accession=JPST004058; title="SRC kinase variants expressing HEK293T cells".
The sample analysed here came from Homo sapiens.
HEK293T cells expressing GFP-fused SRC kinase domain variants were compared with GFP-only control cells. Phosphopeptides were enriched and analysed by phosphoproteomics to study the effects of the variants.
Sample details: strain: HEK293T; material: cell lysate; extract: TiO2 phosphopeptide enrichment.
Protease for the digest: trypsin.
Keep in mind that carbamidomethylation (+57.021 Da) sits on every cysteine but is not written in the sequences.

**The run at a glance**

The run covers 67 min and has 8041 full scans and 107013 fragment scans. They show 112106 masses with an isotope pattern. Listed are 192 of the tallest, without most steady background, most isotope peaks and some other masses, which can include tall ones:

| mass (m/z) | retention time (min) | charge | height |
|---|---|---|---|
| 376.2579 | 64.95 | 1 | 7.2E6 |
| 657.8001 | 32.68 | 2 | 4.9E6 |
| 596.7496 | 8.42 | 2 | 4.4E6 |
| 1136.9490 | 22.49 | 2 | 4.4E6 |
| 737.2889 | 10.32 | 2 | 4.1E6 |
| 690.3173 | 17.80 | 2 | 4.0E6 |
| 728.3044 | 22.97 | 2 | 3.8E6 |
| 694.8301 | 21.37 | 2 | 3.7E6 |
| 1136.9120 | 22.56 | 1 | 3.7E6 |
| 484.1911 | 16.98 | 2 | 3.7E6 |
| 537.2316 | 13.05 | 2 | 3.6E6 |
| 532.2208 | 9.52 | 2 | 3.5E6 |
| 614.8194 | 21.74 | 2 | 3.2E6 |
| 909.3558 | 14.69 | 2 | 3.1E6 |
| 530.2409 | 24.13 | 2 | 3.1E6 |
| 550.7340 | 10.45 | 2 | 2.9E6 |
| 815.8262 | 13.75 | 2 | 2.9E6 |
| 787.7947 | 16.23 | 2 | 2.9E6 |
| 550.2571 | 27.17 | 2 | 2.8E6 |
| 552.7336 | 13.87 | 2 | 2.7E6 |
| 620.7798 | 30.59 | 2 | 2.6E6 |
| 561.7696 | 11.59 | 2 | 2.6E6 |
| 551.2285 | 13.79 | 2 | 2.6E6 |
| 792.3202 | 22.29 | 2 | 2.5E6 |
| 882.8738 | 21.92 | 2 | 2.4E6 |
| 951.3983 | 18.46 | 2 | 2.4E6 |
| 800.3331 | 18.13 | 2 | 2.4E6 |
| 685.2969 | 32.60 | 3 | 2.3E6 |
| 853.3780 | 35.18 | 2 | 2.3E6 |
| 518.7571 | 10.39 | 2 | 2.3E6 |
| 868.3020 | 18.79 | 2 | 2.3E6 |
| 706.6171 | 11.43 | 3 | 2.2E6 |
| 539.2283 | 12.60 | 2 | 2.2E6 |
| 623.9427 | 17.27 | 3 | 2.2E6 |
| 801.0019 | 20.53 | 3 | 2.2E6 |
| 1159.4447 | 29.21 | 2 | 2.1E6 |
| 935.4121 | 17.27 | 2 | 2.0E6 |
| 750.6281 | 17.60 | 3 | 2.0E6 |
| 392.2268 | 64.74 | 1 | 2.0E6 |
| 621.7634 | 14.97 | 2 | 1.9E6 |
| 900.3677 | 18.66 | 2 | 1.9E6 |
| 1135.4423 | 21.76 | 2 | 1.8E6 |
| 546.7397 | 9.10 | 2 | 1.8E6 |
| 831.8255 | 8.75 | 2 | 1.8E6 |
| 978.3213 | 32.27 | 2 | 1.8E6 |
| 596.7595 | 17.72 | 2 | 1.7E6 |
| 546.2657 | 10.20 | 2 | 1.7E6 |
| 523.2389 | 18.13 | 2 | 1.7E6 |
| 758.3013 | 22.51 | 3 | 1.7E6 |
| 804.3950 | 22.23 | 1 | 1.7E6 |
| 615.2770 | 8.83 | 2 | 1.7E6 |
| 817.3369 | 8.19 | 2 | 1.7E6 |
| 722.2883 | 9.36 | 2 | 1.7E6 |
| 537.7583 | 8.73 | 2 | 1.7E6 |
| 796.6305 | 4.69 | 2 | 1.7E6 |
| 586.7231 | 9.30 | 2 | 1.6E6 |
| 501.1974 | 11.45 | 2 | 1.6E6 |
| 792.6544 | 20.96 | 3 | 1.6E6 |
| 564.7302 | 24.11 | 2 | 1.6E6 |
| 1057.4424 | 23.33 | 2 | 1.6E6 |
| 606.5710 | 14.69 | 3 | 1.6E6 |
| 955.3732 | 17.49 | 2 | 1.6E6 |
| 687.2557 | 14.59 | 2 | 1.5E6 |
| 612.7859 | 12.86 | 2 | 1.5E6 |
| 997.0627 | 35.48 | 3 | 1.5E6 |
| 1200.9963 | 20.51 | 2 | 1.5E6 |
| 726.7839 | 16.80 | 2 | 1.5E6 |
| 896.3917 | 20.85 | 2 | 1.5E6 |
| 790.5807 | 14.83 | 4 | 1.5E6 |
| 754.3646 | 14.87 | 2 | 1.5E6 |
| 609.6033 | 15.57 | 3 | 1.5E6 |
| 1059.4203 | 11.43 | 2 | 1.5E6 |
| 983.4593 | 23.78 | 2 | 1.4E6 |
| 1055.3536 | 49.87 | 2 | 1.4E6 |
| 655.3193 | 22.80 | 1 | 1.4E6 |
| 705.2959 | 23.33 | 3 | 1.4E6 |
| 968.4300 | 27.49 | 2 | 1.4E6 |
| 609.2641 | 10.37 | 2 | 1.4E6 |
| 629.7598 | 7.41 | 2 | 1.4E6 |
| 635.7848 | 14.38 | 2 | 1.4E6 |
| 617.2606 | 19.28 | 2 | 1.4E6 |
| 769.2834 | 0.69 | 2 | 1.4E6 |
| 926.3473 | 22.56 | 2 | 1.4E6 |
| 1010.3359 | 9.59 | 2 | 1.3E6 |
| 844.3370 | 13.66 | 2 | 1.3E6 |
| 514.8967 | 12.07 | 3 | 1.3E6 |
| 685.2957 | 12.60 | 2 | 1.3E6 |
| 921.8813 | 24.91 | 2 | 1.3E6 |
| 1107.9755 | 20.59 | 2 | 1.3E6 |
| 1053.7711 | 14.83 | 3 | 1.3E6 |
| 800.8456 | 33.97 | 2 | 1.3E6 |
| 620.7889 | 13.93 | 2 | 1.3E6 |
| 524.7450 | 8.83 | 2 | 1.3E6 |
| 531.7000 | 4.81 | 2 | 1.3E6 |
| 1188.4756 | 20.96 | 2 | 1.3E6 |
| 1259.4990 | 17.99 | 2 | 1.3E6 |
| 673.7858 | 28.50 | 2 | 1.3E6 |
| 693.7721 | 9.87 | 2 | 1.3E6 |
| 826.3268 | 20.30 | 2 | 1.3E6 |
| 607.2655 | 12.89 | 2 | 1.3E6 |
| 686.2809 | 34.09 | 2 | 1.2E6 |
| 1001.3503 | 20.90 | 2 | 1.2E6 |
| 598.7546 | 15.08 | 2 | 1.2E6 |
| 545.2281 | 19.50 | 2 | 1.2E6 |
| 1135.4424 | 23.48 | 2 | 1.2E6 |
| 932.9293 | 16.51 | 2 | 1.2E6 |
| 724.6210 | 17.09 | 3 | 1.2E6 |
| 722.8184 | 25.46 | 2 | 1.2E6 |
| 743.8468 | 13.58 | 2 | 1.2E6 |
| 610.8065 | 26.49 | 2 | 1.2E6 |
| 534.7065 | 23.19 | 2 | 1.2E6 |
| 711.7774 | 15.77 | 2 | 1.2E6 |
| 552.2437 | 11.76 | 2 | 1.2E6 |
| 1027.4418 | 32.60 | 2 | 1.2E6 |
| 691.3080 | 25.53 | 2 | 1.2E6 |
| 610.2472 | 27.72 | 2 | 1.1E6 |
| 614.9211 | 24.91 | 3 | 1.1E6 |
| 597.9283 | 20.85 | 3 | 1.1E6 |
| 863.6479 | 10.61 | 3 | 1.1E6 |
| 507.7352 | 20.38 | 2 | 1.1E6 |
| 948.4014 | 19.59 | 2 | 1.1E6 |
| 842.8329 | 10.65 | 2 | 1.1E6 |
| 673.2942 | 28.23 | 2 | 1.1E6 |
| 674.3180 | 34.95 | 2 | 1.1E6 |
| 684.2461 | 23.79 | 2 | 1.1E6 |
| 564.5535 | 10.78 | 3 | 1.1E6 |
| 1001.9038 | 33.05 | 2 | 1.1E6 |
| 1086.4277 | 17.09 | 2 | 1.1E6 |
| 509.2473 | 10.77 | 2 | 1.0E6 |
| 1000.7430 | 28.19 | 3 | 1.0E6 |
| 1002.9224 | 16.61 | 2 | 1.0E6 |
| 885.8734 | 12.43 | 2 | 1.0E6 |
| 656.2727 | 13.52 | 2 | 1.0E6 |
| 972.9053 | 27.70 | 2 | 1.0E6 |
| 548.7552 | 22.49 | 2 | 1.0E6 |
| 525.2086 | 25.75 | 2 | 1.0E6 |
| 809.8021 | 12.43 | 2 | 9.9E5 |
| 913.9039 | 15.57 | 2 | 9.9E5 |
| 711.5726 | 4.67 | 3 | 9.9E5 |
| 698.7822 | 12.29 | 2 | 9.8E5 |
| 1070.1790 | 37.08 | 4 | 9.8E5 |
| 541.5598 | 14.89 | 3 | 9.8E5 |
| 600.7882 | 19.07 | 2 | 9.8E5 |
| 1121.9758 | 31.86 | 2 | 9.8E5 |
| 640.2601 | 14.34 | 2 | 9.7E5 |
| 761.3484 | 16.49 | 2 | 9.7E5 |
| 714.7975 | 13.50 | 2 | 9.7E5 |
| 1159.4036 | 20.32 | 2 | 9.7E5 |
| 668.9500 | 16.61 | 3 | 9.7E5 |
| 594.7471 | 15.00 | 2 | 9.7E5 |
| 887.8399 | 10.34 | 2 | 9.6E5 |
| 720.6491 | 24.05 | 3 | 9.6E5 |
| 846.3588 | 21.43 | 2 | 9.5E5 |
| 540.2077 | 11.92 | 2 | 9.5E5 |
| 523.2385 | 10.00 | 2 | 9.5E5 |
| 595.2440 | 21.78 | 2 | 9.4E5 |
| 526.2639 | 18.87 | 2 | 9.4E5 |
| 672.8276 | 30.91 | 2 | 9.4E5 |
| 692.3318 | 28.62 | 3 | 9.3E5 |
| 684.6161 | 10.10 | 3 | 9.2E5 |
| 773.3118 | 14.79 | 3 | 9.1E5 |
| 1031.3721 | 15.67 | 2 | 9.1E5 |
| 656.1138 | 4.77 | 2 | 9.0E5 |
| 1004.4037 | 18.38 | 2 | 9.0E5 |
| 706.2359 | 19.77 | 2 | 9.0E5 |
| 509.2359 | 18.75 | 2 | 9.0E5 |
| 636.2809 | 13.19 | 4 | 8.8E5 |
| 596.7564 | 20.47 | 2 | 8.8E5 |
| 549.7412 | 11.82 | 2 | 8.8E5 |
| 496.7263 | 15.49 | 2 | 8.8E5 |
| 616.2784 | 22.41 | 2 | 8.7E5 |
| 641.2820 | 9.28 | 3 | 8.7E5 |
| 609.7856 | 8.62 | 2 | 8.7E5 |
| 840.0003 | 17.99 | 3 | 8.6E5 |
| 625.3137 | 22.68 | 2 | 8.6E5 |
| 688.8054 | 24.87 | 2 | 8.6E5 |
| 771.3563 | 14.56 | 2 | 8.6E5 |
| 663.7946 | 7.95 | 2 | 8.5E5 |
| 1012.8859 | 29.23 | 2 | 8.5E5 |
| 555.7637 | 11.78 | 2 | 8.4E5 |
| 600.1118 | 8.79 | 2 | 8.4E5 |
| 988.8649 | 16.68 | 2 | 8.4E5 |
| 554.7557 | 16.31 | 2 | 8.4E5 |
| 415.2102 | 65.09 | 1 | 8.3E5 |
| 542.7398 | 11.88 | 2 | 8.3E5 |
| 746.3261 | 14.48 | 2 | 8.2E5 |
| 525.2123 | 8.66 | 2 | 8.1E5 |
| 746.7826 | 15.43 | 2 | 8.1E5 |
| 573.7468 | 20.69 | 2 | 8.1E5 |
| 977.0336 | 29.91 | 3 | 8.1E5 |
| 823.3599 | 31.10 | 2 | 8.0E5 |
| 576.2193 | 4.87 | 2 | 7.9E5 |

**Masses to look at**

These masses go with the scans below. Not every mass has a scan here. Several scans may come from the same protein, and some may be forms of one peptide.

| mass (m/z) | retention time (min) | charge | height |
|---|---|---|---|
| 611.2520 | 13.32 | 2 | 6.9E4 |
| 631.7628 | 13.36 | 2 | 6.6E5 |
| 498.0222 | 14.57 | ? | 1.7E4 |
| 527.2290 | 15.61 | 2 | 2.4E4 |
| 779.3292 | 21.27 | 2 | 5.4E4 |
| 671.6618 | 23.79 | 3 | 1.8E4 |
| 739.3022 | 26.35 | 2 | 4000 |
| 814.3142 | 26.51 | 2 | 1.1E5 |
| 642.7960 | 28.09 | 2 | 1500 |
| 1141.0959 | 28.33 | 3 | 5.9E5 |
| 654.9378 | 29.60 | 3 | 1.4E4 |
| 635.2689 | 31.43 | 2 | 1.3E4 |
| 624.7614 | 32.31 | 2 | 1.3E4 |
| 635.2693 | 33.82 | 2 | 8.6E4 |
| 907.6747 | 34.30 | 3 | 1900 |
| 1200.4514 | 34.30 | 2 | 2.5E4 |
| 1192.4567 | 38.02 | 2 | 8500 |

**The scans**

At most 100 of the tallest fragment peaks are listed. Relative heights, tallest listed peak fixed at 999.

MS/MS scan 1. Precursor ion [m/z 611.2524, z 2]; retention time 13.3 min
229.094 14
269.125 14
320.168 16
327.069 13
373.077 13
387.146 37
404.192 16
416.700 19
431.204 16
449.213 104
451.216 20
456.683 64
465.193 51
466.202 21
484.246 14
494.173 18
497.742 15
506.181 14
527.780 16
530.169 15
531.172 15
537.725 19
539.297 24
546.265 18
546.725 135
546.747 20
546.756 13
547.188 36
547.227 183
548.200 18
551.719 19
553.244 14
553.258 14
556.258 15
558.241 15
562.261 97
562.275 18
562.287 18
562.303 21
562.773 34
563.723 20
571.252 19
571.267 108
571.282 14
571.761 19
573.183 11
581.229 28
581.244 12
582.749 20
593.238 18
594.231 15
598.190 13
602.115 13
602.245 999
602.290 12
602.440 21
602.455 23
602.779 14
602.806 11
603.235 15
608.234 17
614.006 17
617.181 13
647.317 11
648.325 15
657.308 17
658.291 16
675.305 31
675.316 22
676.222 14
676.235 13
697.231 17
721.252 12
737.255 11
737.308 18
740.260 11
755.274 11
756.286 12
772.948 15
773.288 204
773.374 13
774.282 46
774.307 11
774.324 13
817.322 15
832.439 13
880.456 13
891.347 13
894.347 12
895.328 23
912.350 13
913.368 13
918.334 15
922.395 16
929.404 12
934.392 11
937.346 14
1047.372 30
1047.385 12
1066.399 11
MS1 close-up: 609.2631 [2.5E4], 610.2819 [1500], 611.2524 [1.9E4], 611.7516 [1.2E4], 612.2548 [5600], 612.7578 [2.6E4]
Call: EYRPEY[Phospho]ER (0.99)
Protein: GPN-loop GTPase 1 (GPN1, Q9HCN4)
Assignments:
prec-H2O++	602.245
y5+	773.288
y7++	546.725
b3+	449.213
prec-H3PO4++	562.261
y6-NH3++	456.683
y6++	465.193
y5++	387.146
y3+	547.188
b5+	675.305
y7-H2O++	537.725
b4+	546.265
b5-H2O+	657.308
b3-H2O+	431.204
int(YR)	320.168
b5-NH3+	658.291
y3-NH3+	530.169
b6+	918.334
int(EY[Phospho])	373.077
y4+	676.235
y6-NH3+	912.350
y6+	929.404
b7+	1047.385
y5-H2O+	755.274

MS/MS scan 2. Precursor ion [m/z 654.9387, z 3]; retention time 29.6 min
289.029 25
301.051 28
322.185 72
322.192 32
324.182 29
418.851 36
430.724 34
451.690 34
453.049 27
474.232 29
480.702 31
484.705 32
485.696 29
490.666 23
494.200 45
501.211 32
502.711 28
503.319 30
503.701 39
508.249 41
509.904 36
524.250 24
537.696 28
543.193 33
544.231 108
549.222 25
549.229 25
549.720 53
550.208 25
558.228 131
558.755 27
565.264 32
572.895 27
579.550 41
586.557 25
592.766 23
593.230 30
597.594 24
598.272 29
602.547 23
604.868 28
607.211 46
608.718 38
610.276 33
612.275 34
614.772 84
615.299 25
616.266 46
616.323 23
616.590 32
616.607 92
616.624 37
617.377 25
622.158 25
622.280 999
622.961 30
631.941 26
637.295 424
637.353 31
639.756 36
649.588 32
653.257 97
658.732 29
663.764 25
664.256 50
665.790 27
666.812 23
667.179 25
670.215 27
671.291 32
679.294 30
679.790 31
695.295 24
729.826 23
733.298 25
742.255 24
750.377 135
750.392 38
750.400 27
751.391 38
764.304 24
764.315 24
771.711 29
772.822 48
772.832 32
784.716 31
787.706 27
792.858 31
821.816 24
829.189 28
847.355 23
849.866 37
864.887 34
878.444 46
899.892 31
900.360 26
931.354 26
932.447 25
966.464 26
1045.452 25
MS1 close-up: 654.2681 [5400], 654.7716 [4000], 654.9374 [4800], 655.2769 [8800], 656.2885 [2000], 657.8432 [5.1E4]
Call: [Acetyl]-SGDHLHNDS[Phospho]QIEADFR (0.75); [Acetyl]-S[Phospho]GDHLHNDSQIEADFR (0.15)
Protein: DNA topoisomerase 1 (TOP1, P11387)
Assignments under the best match:
prec-H3PO4+++	622.280
y5+	637.295
y6+	750.377
b10-H3PO4++	558.228
b11-H3PO4++	614.772
y2+	322.185
b10++	607.211
y7+	878.444
b9-H3PO4++	494.200
y4+	508.249
y7-H2O++	430.724
b9++	543.193
b6-H2O+	671.291
b12-H3PO4++ M+1	679.790
b12-H3PO4++	679.294
y8-H3PO4++	474.232
b8-H2O+	900.360
b11++	663.764
y8+	1045.452

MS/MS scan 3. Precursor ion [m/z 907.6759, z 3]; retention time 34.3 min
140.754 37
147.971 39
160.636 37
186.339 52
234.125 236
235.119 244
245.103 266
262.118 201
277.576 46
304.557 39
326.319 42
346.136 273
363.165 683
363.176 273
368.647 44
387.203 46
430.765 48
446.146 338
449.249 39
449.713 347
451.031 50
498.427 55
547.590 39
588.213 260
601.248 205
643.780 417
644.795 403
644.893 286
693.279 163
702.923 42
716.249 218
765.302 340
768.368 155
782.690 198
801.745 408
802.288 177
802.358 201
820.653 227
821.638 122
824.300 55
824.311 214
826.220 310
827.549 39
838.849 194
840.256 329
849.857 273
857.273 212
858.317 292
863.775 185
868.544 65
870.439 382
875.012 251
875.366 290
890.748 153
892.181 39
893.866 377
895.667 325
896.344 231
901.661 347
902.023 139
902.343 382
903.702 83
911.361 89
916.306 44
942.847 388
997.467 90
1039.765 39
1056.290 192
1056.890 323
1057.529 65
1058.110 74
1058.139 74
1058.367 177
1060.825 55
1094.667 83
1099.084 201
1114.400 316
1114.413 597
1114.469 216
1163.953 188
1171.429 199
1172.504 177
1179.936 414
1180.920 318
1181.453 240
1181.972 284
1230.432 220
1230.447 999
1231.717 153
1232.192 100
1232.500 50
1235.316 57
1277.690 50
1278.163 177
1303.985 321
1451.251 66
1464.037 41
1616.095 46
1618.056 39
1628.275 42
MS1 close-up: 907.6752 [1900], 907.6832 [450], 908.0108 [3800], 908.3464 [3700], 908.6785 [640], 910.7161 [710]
Call: NFTMDTESS[Phospho]VY[Phospho]NFEGEDYREK (0.35); NFTMDTES[Phospho]SVY[Phospho]NFEGEDYREK (0.30); NFTMDT[Phospho]ESSVY[Phospho]NFEGEDYREK (0.15)
Protein: SWI/SNF-related matrix-associated actin-dependent regulator of chromatin subfamily A member 5 (SMARCA5, O60264), if the peptide is right
Assignments under the best match:
y19++	1230.447
b3+	363.165
y17++	1114.413
y10++	643.780
y18++	1179.936
prec-H2O+++	901.661
y11++	765.302
y16++	1056.890
y20++	1303.985
b3-NH3+	346.136
prec-H3PO4+++	875.012
y19-H3PO4++	1181.453
a2+	234.125
b2+	262.118
y18-NH3++	1171.429
y9+	1172.504

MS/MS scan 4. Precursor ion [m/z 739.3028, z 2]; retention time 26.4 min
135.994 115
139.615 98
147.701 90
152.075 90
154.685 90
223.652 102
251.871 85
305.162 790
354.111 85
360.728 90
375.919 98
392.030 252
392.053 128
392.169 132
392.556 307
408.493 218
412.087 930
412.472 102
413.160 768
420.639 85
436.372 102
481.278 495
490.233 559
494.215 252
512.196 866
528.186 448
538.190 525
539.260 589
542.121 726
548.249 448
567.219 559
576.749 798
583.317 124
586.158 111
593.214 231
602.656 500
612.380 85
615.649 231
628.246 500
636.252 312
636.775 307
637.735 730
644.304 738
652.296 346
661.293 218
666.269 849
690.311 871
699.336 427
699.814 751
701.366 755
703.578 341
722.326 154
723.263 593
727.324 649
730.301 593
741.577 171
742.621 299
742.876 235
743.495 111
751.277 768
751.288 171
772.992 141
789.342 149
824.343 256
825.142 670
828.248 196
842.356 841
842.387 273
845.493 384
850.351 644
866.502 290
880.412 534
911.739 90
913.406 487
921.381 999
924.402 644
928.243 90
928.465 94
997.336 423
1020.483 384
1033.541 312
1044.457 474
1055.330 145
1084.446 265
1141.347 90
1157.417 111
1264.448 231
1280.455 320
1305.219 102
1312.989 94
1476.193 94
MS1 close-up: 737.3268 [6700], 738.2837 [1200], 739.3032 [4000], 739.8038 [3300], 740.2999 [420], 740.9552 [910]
Call: KANY[Phospho]AVDAY[Phospho]FR (0.90)
Protein: SWI/SNF-related matrix-associated actin-dependent regulator of chromatin subfamily A member 5 (SMARCA5, O60264) (or a close relative)
Assignments:
y7+	921.381
prec-H3PO4++	690.311
b7+	842.356
y2-NH3+	305.162
b7-NH3++	413.160
y5+	751.277
b6+	727.324
y6+	850.351
prec-H2O++	730.301
b5+	628.246
int(NY[Phospho]AV)	528.186
y4+	636.252
b7-H2O+	824.343

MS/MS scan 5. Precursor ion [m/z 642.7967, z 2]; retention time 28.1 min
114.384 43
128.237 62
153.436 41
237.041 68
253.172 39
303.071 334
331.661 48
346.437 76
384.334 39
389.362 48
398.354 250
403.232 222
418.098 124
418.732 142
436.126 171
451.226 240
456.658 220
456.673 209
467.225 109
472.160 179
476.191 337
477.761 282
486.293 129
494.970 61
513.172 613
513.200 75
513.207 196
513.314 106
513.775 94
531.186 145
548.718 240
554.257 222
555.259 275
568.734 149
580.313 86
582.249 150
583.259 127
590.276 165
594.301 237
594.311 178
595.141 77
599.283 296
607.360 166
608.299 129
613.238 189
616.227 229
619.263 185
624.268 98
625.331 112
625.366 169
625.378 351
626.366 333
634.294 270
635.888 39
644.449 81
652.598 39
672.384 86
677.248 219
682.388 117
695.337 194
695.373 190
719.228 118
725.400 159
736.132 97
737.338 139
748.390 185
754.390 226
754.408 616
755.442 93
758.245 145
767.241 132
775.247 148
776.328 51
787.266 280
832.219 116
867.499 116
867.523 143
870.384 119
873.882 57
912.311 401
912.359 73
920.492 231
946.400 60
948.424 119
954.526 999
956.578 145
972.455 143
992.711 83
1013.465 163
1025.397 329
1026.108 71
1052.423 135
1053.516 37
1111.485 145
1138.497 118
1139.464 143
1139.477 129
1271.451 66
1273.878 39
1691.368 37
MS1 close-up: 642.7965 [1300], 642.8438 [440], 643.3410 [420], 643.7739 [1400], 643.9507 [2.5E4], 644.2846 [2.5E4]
Call: SY[Phospho]SIEDHIIK (0.99)
Protein: Transcription factor E2F8 (E2F8, A0AVK6)
Assignments:
y8+	954.526
y6+	754.408
b4-H2O+	513.172
b7+	912.311
a2+	303.071
b8+	1025.397
y9++	599.283
y8++	477.761
prec-NH3++	634.294
b7++	456.658
y5+	625.366
y5-H2O+	607.360
y9-H2O++	590.276
b6+	775.247
b4+	531.186
b3+	418.098
b9+	1138.497
y7+	867.499
b8++	513.200

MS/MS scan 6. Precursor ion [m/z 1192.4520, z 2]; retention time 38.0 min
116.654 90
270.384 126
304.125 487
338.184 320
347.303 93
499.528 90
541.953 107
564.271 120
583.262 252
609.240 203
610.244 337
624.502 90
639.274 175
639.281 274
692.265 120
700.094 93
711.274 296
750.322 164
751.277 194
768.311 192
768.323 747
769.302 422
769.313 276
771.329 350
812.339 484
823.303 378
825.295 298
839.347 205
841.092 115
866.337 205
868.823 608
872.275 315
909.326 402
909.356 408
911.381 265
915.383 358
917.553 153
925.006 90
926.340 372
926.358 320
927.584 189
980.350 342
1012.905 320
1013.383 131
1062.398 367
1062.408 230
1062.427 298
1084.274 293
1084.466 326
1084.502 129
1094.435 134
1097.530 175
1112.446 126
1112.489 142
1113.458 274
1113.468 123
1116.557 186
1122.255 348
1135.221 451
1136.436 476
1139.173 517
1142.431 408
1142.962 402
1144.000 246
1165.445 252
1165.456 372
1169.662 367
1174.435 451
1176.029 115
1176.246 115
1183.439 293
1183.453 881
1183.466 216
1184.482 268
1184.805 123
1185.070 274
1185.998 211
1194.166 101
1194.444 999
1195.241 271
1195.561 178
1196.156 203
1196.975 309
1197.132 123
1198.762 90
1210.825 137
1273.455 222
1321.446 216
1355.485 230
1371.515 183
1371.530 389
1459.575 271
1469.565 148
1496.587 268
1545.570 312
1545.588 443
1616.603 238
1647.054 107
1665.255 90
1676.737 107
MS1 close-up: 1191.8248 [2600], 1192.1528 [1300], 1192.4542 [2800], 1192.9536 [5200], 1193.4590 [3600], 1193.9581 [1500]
Call: NFTMDTESSVY[Phospho]NFEGEDYR (0.99)
Protein: SWI/SNF-related matrix-associated actin-dependent regulator of chromatin subfamily A member 5 (SMARCA5, O60264)
Assignments:
prec-H2O++	1183.453
y12+	1545.588
b8-NH3+	909.326
y10+	1371.530
y7+	915.383
a10+	1084.466
y2+	338.184
b8+	926.358
b13+	1616.603
b11+	1355.485
b5+	609.240
y6-NH3+	751.277
y6+	768.311
y5+	639.274
b10-H2O+	1094.435
b9+	1013.383
b10+	1112.446
b6-H2O+	692.265

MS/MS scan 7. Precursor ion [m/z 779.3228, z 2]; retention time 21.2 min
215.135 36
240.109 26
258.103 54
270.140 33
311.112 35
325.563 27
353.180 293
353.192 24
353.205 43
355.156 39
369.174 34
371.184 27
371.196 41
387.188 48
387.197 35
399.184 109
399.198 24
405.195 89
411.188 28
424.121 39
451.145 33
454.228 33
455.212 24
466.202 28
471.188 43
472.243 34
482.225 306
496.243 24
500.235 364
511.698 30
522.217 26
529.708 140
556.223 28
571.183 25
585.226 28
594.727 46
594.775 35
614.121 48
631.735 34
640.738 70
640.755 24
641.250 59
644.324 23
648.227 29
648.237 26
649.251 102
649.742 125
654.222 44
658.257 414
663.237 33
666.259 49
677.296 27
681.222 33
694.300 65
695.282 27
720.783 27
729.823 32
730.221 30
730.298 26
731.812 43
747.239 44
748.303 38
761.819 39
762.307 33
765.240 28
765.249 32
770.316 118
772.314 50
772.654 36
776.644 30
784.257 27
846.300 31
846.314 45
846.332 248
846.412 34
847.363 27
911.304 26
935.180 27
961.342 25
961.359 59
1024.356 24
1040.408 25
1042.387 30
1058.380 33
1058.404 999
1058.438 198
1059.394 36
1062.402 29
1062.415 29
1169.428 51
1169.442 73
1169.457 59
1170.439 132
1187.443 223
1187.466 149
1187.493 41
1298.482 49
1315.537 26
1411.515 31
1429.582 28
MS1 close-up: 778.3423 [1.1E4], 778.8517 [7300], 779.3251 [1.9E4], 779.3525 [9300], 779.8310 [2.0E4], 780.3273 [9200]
Call: EIQEPDPTY[Phospho]EEK (0.99)
Protein: SWI/SNF-related matrix-associated actin-dependent regulator of chromatin subfamily A member 5 (SMARCA5, O60264)
Assignments:
y8+	1058.404
y10++	658.257
b4+	500.235
b4-H2O+	482.225
b3-H2O+	353.180
y6+	846.332
y9+	1187.443
y8++	529.708
y9-NH3+	1170.439
y10-NH3++	649.742
prec-H2O++	770.316
y10-H2O++	649.251
y3+	405.195
y9-H2O+	1169.442
b6-H2O+	694.300
y7+	961.359
y10-NH3+	1298.482
y3-H2O+	387.188
b3+	371.196
a2+	215.135
a4+	472.243
b11+	1411.515
y4+	648.227
int(PDPT)	411.188
y9-H2O++	585.226
b6-NH3+	695.282
y8-H2O+	1040.408
int(PTY[Phospho]E)	571.183

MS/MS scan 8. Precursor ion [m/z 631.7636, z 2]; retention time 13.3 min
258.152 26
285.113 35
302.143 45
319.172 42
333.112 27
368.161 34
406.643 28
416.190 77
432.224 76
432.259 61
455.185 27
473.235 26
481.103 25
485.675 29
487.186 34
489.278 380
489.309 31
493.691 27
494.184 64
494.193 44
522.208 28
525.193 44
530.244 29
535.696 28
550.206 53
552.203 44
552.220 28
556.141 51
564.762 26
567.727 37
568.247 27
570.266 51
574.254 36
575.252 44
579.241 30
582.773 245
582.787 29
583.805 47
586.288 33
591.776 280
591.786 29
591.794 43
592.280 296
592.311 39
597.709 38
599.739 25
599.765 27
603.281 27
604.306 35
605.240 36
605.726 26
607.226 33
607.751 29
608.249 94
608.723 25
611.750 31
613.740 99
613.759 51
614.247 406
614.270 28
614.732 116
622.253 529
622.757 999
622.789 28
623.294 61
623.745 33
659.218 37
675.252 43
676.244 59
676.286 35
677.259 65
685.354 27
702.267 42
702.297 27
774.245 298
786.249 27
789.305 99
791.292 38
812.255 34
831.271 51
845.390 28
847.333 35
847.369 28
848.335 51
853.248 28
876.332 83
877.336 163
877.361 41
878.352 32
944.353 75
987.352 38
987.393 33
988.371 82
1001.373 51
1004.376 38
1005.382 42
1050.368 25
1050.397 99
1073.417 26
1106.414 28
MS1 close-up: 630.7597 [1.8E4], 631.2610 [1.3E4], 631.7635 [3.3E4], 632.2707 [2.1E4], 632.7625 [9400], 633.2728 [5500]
Call: GRSDY[Phospho]DGIGSR (0.99)
Protein: ATP-dependent RNA helicase DDX3X (DDX3X, O00571)
Assignments:
prec-H2O++	622.757
y5+	489.278
b6+	774.245
prec-H3PO4++	582.773
b4+	416.190
b8+	944.353
y4+	432.259
b9+	1001.373
b7+	831.271
y3-NH3+	302.143
y3+	319.172
b5+	659.218
y7+	847.333
y6+	604.306
y6-H2O+	586.288
b10-H2O++	535.696

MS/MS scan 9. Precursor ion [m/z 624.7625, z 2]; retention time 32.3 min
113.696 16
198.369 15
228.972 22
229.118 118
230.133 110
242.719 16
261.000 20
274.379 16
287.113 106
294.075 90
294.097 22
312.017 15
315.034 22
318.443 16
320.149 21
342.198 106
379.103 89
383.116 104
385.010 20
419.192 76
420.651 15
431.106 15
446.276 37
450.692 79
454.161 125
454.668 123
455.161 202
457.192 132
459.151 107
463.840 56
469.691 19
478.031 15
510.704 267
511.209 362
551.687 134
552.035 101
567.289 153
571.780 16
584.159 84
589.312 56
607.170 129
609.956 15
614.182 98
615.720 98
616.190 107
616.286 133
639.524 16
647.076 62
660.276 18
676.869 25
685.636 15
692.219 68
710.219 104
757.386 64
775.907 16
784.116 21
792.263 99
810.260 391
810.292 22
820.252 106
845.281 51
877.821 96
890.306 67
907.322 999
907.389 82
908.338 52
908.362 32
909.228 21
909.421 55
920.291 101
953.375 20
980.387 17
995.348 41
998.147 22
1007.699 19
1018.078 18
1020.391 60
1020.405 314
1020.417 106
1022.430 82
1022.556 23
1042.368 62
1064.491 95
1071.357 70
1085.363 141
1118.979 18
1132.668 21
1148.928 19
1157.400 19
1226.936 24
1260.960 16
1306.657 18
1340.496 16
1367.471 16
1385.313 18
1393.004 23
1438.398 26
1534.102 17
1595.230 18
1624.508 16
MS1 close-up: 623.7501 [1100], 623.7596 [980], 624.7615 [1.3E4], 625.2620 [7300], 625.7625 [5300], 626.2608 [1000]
Call: VELPTCMY[Phospho]R (0.80)
Protein: Isoform 2 of Aminoacyl tRNA synthase complex-interacting multifunctional protein 2 (AIMP2, Q13155-2) (or a close relative), if the peptide is right
Assignments:
y6+	907.322
y5+	810.260
y7+	1020.405
y7++	510.704
y6++	454.161
b2+	229.118
b3+	342.198
y5-H2O+	792.263
y6-NH3+	890.306

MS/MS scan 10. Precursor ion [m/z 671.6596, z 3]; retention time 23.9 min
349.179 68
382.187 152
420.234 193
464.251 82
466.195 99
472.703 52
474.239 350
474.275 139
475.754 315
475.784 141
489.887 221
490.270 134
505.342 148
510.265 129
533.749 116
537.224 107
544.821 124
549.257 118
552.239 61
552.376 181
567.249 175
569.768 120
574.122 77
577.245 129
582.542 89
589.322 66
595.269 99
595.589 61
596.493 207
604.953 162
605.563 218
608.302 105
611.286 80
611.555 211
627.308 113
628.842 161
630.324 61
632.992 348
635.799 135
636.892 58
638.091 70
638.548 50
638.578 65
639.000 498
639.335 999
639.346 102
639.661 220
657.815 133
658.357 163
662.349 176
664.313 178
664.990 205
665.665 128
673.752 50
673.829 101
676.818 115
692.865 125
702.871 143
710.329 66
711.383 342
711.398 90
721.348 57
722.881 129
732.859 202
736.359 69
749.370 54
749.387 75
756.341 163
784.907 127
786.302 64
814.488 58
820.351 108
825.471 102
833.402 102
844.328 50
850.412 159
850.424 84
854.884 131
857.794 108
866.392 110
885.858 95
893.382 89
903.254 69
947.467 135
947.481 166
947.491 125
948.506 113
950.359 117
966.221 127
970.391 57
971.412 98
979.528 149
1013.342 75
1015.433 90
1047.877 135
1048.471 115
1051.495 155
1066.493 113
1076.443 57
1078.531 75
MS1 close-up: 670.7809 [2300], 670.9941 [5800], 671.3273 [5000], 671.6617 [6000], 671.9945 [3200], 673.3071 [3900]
Call: LS[Phospho]RGDSLKEPTSIAESSR (0.85); LSRGDS[Phospho]LKEPTSIAESSR (0.10)
Protein: Palmitoyltransferase ZDHHC5 (ZDHHC5, Q9C0B5)
Assignments under the best match:
prec-H3PO4+++ M+1	639.335
prec-H3PO4+++	639.000
y9++	474.239
b7-H3PO4+	711.383
b13++	732.859
b8-H3PO4++	420.234
y6+	662.349
y9+	947.481
y13++	702.871
prec-H2O+++	665.665
y5+	549.257
b9++	533.749
b9-H2O+	1048.471
b9+	1066.493
y8-NH3+	833.402
y8+	850.424
y7+	749.387
y3+	349.179

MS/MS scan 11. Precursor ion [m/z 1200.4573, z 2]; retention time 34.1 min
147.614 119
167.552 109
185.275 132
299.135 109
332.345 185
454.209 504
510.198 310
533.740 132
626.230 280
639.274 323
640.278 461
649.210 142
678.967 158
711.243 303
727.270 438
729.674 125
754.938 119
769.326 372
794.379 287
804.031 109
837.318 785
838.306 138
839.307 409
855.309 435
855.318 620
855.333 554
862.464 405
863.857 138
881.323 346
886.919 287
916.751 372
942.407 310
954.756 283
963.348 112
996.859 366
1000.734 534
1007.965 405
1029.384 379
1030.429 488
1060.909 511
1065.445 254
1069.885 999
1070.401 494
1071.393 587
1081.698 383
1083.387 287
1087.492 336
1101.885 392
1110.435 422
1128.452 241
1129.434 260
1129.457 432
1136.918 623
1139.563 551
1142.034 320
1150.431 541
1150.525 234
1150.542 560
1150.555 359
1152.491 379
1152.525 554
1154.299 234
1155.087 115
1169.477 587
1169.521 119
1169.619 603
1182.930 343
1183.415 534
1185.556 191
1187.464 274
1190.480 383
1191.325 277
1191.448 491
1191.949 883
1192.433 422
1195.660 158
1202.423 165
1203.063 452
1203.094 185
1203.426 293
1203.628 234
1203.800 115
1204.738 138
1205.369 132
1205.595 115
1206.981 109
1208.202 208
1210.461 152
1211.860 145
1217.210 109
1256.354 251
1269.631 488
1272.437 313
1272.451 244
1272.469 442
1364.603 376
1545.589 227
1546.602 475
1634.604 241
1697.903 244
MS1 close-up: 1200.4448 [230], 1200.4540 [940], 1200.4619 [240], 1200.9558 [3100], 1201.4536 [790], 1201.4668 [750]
Relative to scan 6, the neutral mass is about 16.01 Da heavier. Recurring here: scan 6's y5+ and y12+. Shifted by that mass: that scan's b9+ to 1029.384, b10+ to 1128.452.
Call: NFTM[Oxidation]DTESSVY[Phospho]NFEGEDYR (0.90)
Protein: SWI/SNF-related matrix-associated actin-dependent regulator of chromatin subfamily A member 5 (SMARCA5, O60264)
Assignments:
prec-NH3++	1191.949
b7+	855.318
prec-H2O++	1191.448
b10-H2O+	1110.435
b9+	1029.384
y5+	639.274
b4+	510.198
y9+	1272.451
b10+	1128.452
y12+	1545.589

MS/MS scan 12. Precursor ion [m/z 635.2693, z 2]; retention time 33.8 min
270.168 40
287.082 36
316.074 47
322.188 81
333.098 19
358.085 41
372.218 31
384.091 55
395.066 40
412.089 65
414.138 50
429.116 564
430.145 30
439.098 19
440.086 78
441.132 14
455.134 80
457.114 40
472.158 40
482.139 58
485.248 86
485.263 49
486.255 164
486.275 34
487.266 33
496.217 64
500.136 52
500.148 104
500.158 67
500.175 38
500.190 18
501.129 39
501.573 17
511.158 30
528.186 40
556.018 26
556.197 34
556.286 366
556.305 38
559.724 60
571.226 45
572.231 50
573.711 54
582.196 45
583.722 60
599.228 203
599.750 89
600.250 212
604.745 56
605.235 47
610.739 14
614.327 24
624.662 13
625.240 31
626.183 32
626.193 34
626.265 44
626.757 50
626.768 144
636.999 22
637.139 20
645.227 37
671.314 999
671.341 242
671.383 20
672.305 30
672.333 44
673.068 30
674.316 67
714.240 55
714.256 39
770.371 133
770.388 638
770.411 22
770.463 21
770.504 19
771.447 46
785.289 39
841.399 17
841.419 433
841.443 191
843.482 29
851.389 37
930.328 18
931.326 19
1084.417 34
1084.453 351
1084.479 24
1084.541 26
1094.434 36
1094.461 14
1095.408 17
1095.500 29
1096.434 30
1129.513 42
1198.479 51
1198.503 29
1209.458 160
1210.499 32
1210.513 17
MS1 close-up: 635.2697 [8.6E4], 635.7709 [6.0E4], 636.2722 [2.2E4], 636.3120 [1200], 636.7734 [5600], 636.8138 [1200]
Call: ANY[Phospho]AVDAYFR (0.99)
Protein: SWI/SNF-related matrix-associated actin-dependent regulator of chromatin subfamily A member 5 (SMARCA5, O60264) (or a close relative)
Assignments:
y5+	671.314
y6+	770.388
b3+	429.116
y7+	841.419
y4+	556.286
y8+	1084.453
b5+	599.228
y9++	599.750
y3+	485.248
y2+	322.188
b4+	500.158
b3-NH3+	412.089
b4-H2O+	482.139
prec-NH3++	626.757
b5-NH3+	582.196
a5+	571.226
prec-H2O++	626.265
a4+	472.158
int(NY[Phospho]AV)	528.186
b7+	785.289
b6+	714.256
y9+	1198.503
b8-NH3+	931.326
b8-H2O+	930.328
b9+	1095.408

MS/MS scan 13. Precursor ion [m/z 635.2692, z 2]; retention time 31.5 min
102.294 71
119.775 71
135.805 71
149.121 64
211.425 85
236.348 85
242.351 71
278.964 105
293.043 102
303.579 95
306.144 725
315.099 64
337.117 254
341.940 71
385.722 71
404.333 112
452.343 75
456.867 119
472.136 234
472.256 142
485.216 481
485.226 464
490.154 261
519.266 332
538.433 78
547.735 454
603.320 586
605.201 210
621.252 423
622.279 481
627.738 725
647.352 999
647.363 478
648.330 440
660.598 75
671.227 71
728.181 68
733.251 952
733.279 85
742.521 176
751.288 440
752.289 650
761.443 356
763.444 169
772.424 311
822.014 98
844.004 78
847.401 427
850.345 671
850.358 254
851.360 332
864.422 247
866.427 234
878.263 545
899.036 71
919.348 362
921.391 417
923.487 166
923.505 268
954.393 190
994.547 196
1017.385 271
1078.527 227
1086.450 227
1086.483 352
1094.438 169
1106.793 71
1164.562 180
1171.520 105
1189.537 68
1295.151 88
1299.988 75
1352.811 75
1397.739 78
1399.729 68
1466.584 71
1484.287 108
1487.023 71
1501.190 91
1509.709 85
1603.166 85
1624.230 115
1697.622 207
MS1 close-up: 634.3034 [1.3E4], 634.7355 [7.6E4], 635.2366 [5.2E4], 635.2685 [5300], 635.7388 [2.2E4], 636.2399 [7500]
Against scan 4, this peptide measures about 208.07 Da lighter. Shared peaks include scan 4's y5+, y6+ and y7+. Moved by the same mass: scan 4's b6+ to 519.266 (b5+ here).
Call: ANYAVDAY[Phospho]FR (0.90)
Protein: SWI/SNF-related matrix-associated actin-dependent regulator of chromatin subfamily A member 5 (SMARCA5, O60264) (or a close relative)
Assignments:
y6+	850.345
y5+	751.288
y7+	921.391
b5+	519.266
y5-H2O+	733.279

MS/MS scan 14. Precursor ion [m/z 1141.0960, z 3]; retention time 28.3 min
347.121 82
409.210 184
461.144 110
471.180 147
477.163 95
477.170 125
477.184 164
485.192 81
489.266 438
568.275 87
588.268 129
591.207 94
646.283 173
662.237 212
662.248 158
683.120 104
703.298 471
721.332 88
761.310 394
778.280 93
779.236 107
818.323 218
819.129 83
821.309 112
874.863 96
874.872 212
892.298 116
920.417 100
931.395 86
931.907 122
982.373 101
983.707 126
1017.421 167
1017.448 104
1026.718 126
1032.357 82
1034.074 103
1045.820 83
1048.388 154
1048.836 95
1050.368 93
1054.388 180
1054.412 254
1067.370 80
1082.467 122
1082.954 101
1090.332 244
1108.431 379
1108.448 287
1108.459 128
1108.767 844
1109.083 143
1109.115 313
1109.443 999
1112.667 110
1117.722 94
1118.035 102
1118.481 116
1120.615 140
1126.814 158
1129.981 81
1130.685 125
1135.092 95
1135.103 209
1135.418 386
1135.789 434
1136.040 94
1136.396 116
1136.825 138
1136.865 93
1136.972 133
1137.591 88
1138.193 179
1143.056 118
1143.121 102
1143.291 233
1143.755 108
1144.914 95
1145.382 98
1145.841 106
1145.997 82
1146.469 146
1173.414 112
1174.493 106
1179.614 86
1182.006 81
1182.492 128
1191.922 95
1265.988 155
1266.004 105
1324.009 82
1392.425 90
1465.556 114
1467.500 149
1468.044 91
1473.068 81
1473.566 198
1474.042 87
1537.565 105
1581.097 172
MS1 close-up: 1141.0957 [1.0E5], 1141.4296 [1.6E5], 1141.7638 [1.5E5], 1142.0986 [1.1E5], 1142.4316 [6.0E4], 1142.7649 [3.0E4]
Call: DSSGEDADDEES[Phospho]HY[Phospho]AVGAAGES[Phospho]VQRKGCVR (0.15); DS[Phospho]SGEDADDEES[Phospho]HY[Phospho]AVGAAGESVQRKGCVR (0.05); DSS[Phospho]GEDADDEES[Phospho]HY[Phospho]AVGAAGESVQRKGCVR (0.05); DS[Phospho]S[Phospho]GEDADDEESHY[Phospho]AVGAAGESVQRKGCVR (0.05)
Protein: RING finger protein 39 (RNF39, Q9H2S5), if the peptide is right
Assignments under the best match:
prec-H3PO4+++ M+1	1108.767
prec-NH3+++	1135.418
prec-H3PO4+++	1108.431
b7+	662.237
y25++	1473.566
b9+	892.298
prec-H2O+++	1135.092
b4+	347.121

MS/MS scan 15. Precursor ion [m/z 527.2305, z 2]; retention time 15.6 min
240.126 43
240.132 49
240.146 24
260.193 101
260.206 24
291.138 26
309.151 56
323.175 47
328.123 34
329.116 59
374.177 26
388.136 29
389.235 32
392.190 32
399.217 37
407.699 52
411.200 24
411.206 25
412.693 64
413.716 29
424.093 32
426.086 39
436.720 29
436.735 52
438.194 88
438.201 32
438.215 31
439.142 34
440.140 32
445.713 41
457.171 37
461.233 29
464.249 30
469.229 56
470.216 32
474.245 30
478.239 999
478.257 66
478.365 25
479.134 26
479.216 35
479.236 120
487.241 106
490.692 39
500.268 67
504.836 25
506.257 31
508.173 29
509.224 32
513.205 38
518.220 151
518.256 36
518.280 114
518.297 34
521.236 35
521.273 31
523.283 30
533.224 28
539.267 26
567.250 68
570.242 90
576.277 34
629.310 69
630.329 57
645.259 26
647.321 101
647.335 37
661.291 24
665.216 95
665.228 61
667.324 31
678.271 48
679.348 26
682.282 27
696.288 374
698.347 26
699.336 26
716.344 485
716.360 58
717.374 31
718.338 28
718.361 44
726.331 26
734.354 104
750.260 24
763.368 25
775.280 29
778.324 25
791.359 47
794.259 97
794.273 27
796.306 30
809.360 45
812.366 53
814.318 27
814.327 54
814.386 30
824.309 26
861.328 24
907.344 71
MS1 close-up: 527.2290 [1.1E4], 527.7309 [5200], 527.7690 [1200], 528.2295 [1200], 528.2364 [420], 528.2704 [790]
Call: [Gln->pyro-Glu]-QKS[Phospho]EEELK (0.99)
Protein: Small kinetochore-associated protein (KNSTRN, Q9Y448)
Assignments:
prec-H3PO4++	478.239
y6-H3PO4+	716.344
b6-H3PO4+	696.288
prec-H2O++	518.220
y4+	518.280
y2+	260.193
y5+	647.321
b6+	794.259
b5+	665.216
b7+	907.344
y5-H2O+	629.310
b5-H3PO4+	567.250
y4-H2O+	500.268
b3-H3PO4+	309.151
y6+	814.327
b2+	240.132
b7-H3PO4+	809.360
y3+	389.235
b4-H3PO4+	438.201
y6-H2O+	796.306
int(EEE)	388.136

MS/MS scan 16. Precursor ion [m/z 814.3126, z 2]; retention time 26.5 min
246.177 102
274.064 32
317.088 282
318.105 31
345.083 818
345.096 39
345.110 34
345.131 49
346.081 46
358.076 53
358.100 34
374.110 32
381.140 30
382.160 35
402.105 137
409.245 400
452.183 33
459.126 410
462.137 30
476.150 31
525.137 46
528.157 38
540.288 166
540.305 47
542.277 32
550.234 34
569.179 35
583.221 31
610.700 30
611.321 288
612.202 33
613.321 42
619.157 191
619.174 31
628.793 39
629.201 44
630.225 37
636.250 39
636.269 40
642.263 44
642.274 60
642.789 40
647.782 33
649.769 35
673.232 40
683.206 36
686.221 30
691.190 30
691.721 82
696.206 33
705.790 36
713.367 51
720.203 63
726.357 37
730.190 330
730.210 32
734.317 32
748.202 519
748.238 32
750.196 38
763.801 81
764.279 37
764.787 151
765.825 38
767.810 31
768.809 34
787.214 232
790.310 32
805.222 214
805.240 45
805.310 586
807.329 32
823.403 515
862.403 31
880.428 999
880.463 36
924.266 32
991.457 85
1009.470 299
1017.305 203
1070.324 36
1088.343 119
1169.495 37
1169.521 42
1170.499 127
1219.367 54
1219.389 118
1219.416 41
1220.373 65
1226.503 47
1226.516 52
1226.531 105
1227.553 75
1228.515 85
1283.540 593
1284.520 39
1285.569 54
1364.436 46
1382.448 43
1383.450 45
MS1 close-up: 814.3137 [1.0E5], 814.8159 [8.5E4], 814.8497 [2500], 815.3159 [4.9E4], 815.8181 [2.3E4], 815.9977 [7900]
Call: TY[Phospho]GGCEGPDAMYVK (0.99)
Protein: Elongin-C (ELOC, Q15369)
Assignments:
y8+	880.428
b2+	345.083
y12+	1283.540
prec-H2O++	805.310
b6+	748.202
y7+	823.403
b4+	459.126
y3+	409.245
b6-H2O+	730.190
y9+	1009.470
y5+	611.321
a2+	317.088
b7-H2O+	787.214
b7+	805.222
b9+	1017.305
b5+	619.157
y4+	540.288
b3+	402.105
b10+	1088.343
b11+	1219.389
y2+	246.177
y9-H2O+	991.457
y13++	763.801
a6+	720.203
y12++	642.274
y11+	1226.516
b12-H2O+	1364.436
b12+ M+1	1383.450
b12+	1382.448
y10+	1169.495
y6+	726.357
b10-H2O+	1070.324
a3+	374.110
y8-H2O+	862.403

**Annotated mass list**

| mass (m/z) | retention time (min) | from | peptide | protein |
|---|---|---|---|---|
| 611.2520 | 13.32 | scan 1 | EYRPEY[Phospho]ER | GPN1 |
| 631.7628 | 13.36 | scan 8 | GRSDY[Phospho]DGIGSR | DDX3X |
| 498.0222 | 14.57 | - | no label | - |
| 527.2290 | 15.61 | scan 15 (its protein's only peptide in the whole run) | [Gln->pyro-Glu]-QKS[Phospho]EEELK | KNSTRN (rests on one peptide) |
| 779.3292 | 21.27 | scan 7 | EIQEPDPTY[Phospho]EEK | SMARCA5 |
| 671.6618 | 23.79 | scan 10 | LS[Phospho]RGDSLKEPTSIAESSR (site uncertain) | ZDHHC5 |
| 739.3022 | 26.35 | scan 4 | KANY[Phospho]AVDAY[Phospho]FR | SMARCA5 (or a close relative) |
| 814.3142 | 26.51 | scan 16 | TY[Phospho]GGCEGPDAMYVK | ELOC |
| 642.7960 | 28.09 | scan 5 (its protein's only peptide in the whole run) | SY[Phospho]SIEDHIIK | E2F8 (rests on one peptide) |
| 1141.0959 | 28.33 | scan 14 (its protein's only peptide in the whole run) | DSSGEDADDEES[Phospho]HY[Phospho]AVGAAGES[Phospho]VQRKGCVR (only a guess) | RNF39, if the peptide is right (rests on one peptide) |
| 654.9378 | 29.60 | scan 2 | [Acetyl]-SGDHLHNDS[Phospho]QIEADFR (site uncertain) | TOP1 |
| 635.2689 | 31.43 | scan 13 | ANYAVDAY[Phospho]FR | SMARCA5 (or a close relative) |
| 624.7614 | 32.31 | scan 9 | VELPTCMY[Phospho]R (uncertain) | AIMP2 (or a close relative), if the peptide is right |
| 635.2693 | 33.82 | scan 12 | ANY[Phospho]AVDAYFR | SMARCA5 (or a close relative) |
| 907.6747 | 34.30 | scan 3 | NFTMDTESS[Phospho]VY[Phospho]NFEGEDYREK (only a guess) | SMARCA5, if the peptide is right |
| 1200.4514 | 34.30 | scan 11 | NFTM[Oxidation]DTESSVY[Phospho]NFEGEDYR | SMARCA5 |
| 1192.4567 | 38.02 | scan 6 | NFTMDTESSVY[Phospho]NFEGEDYR | SMARCA5 |

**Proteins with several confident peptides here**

- Scans 4, 6, 7, 11, 12 and 13: 4 peptides of SWI/SNF-related matrix-associated actin-dependent regulator of chromatin subfamily A member 5 (SMARCA5, O60264). These scans cover residues 72-83, 702-720 and 739-749 of its 1052 residues. 2 of the peptides could also come from a close relative. Scan 3 may belong here too.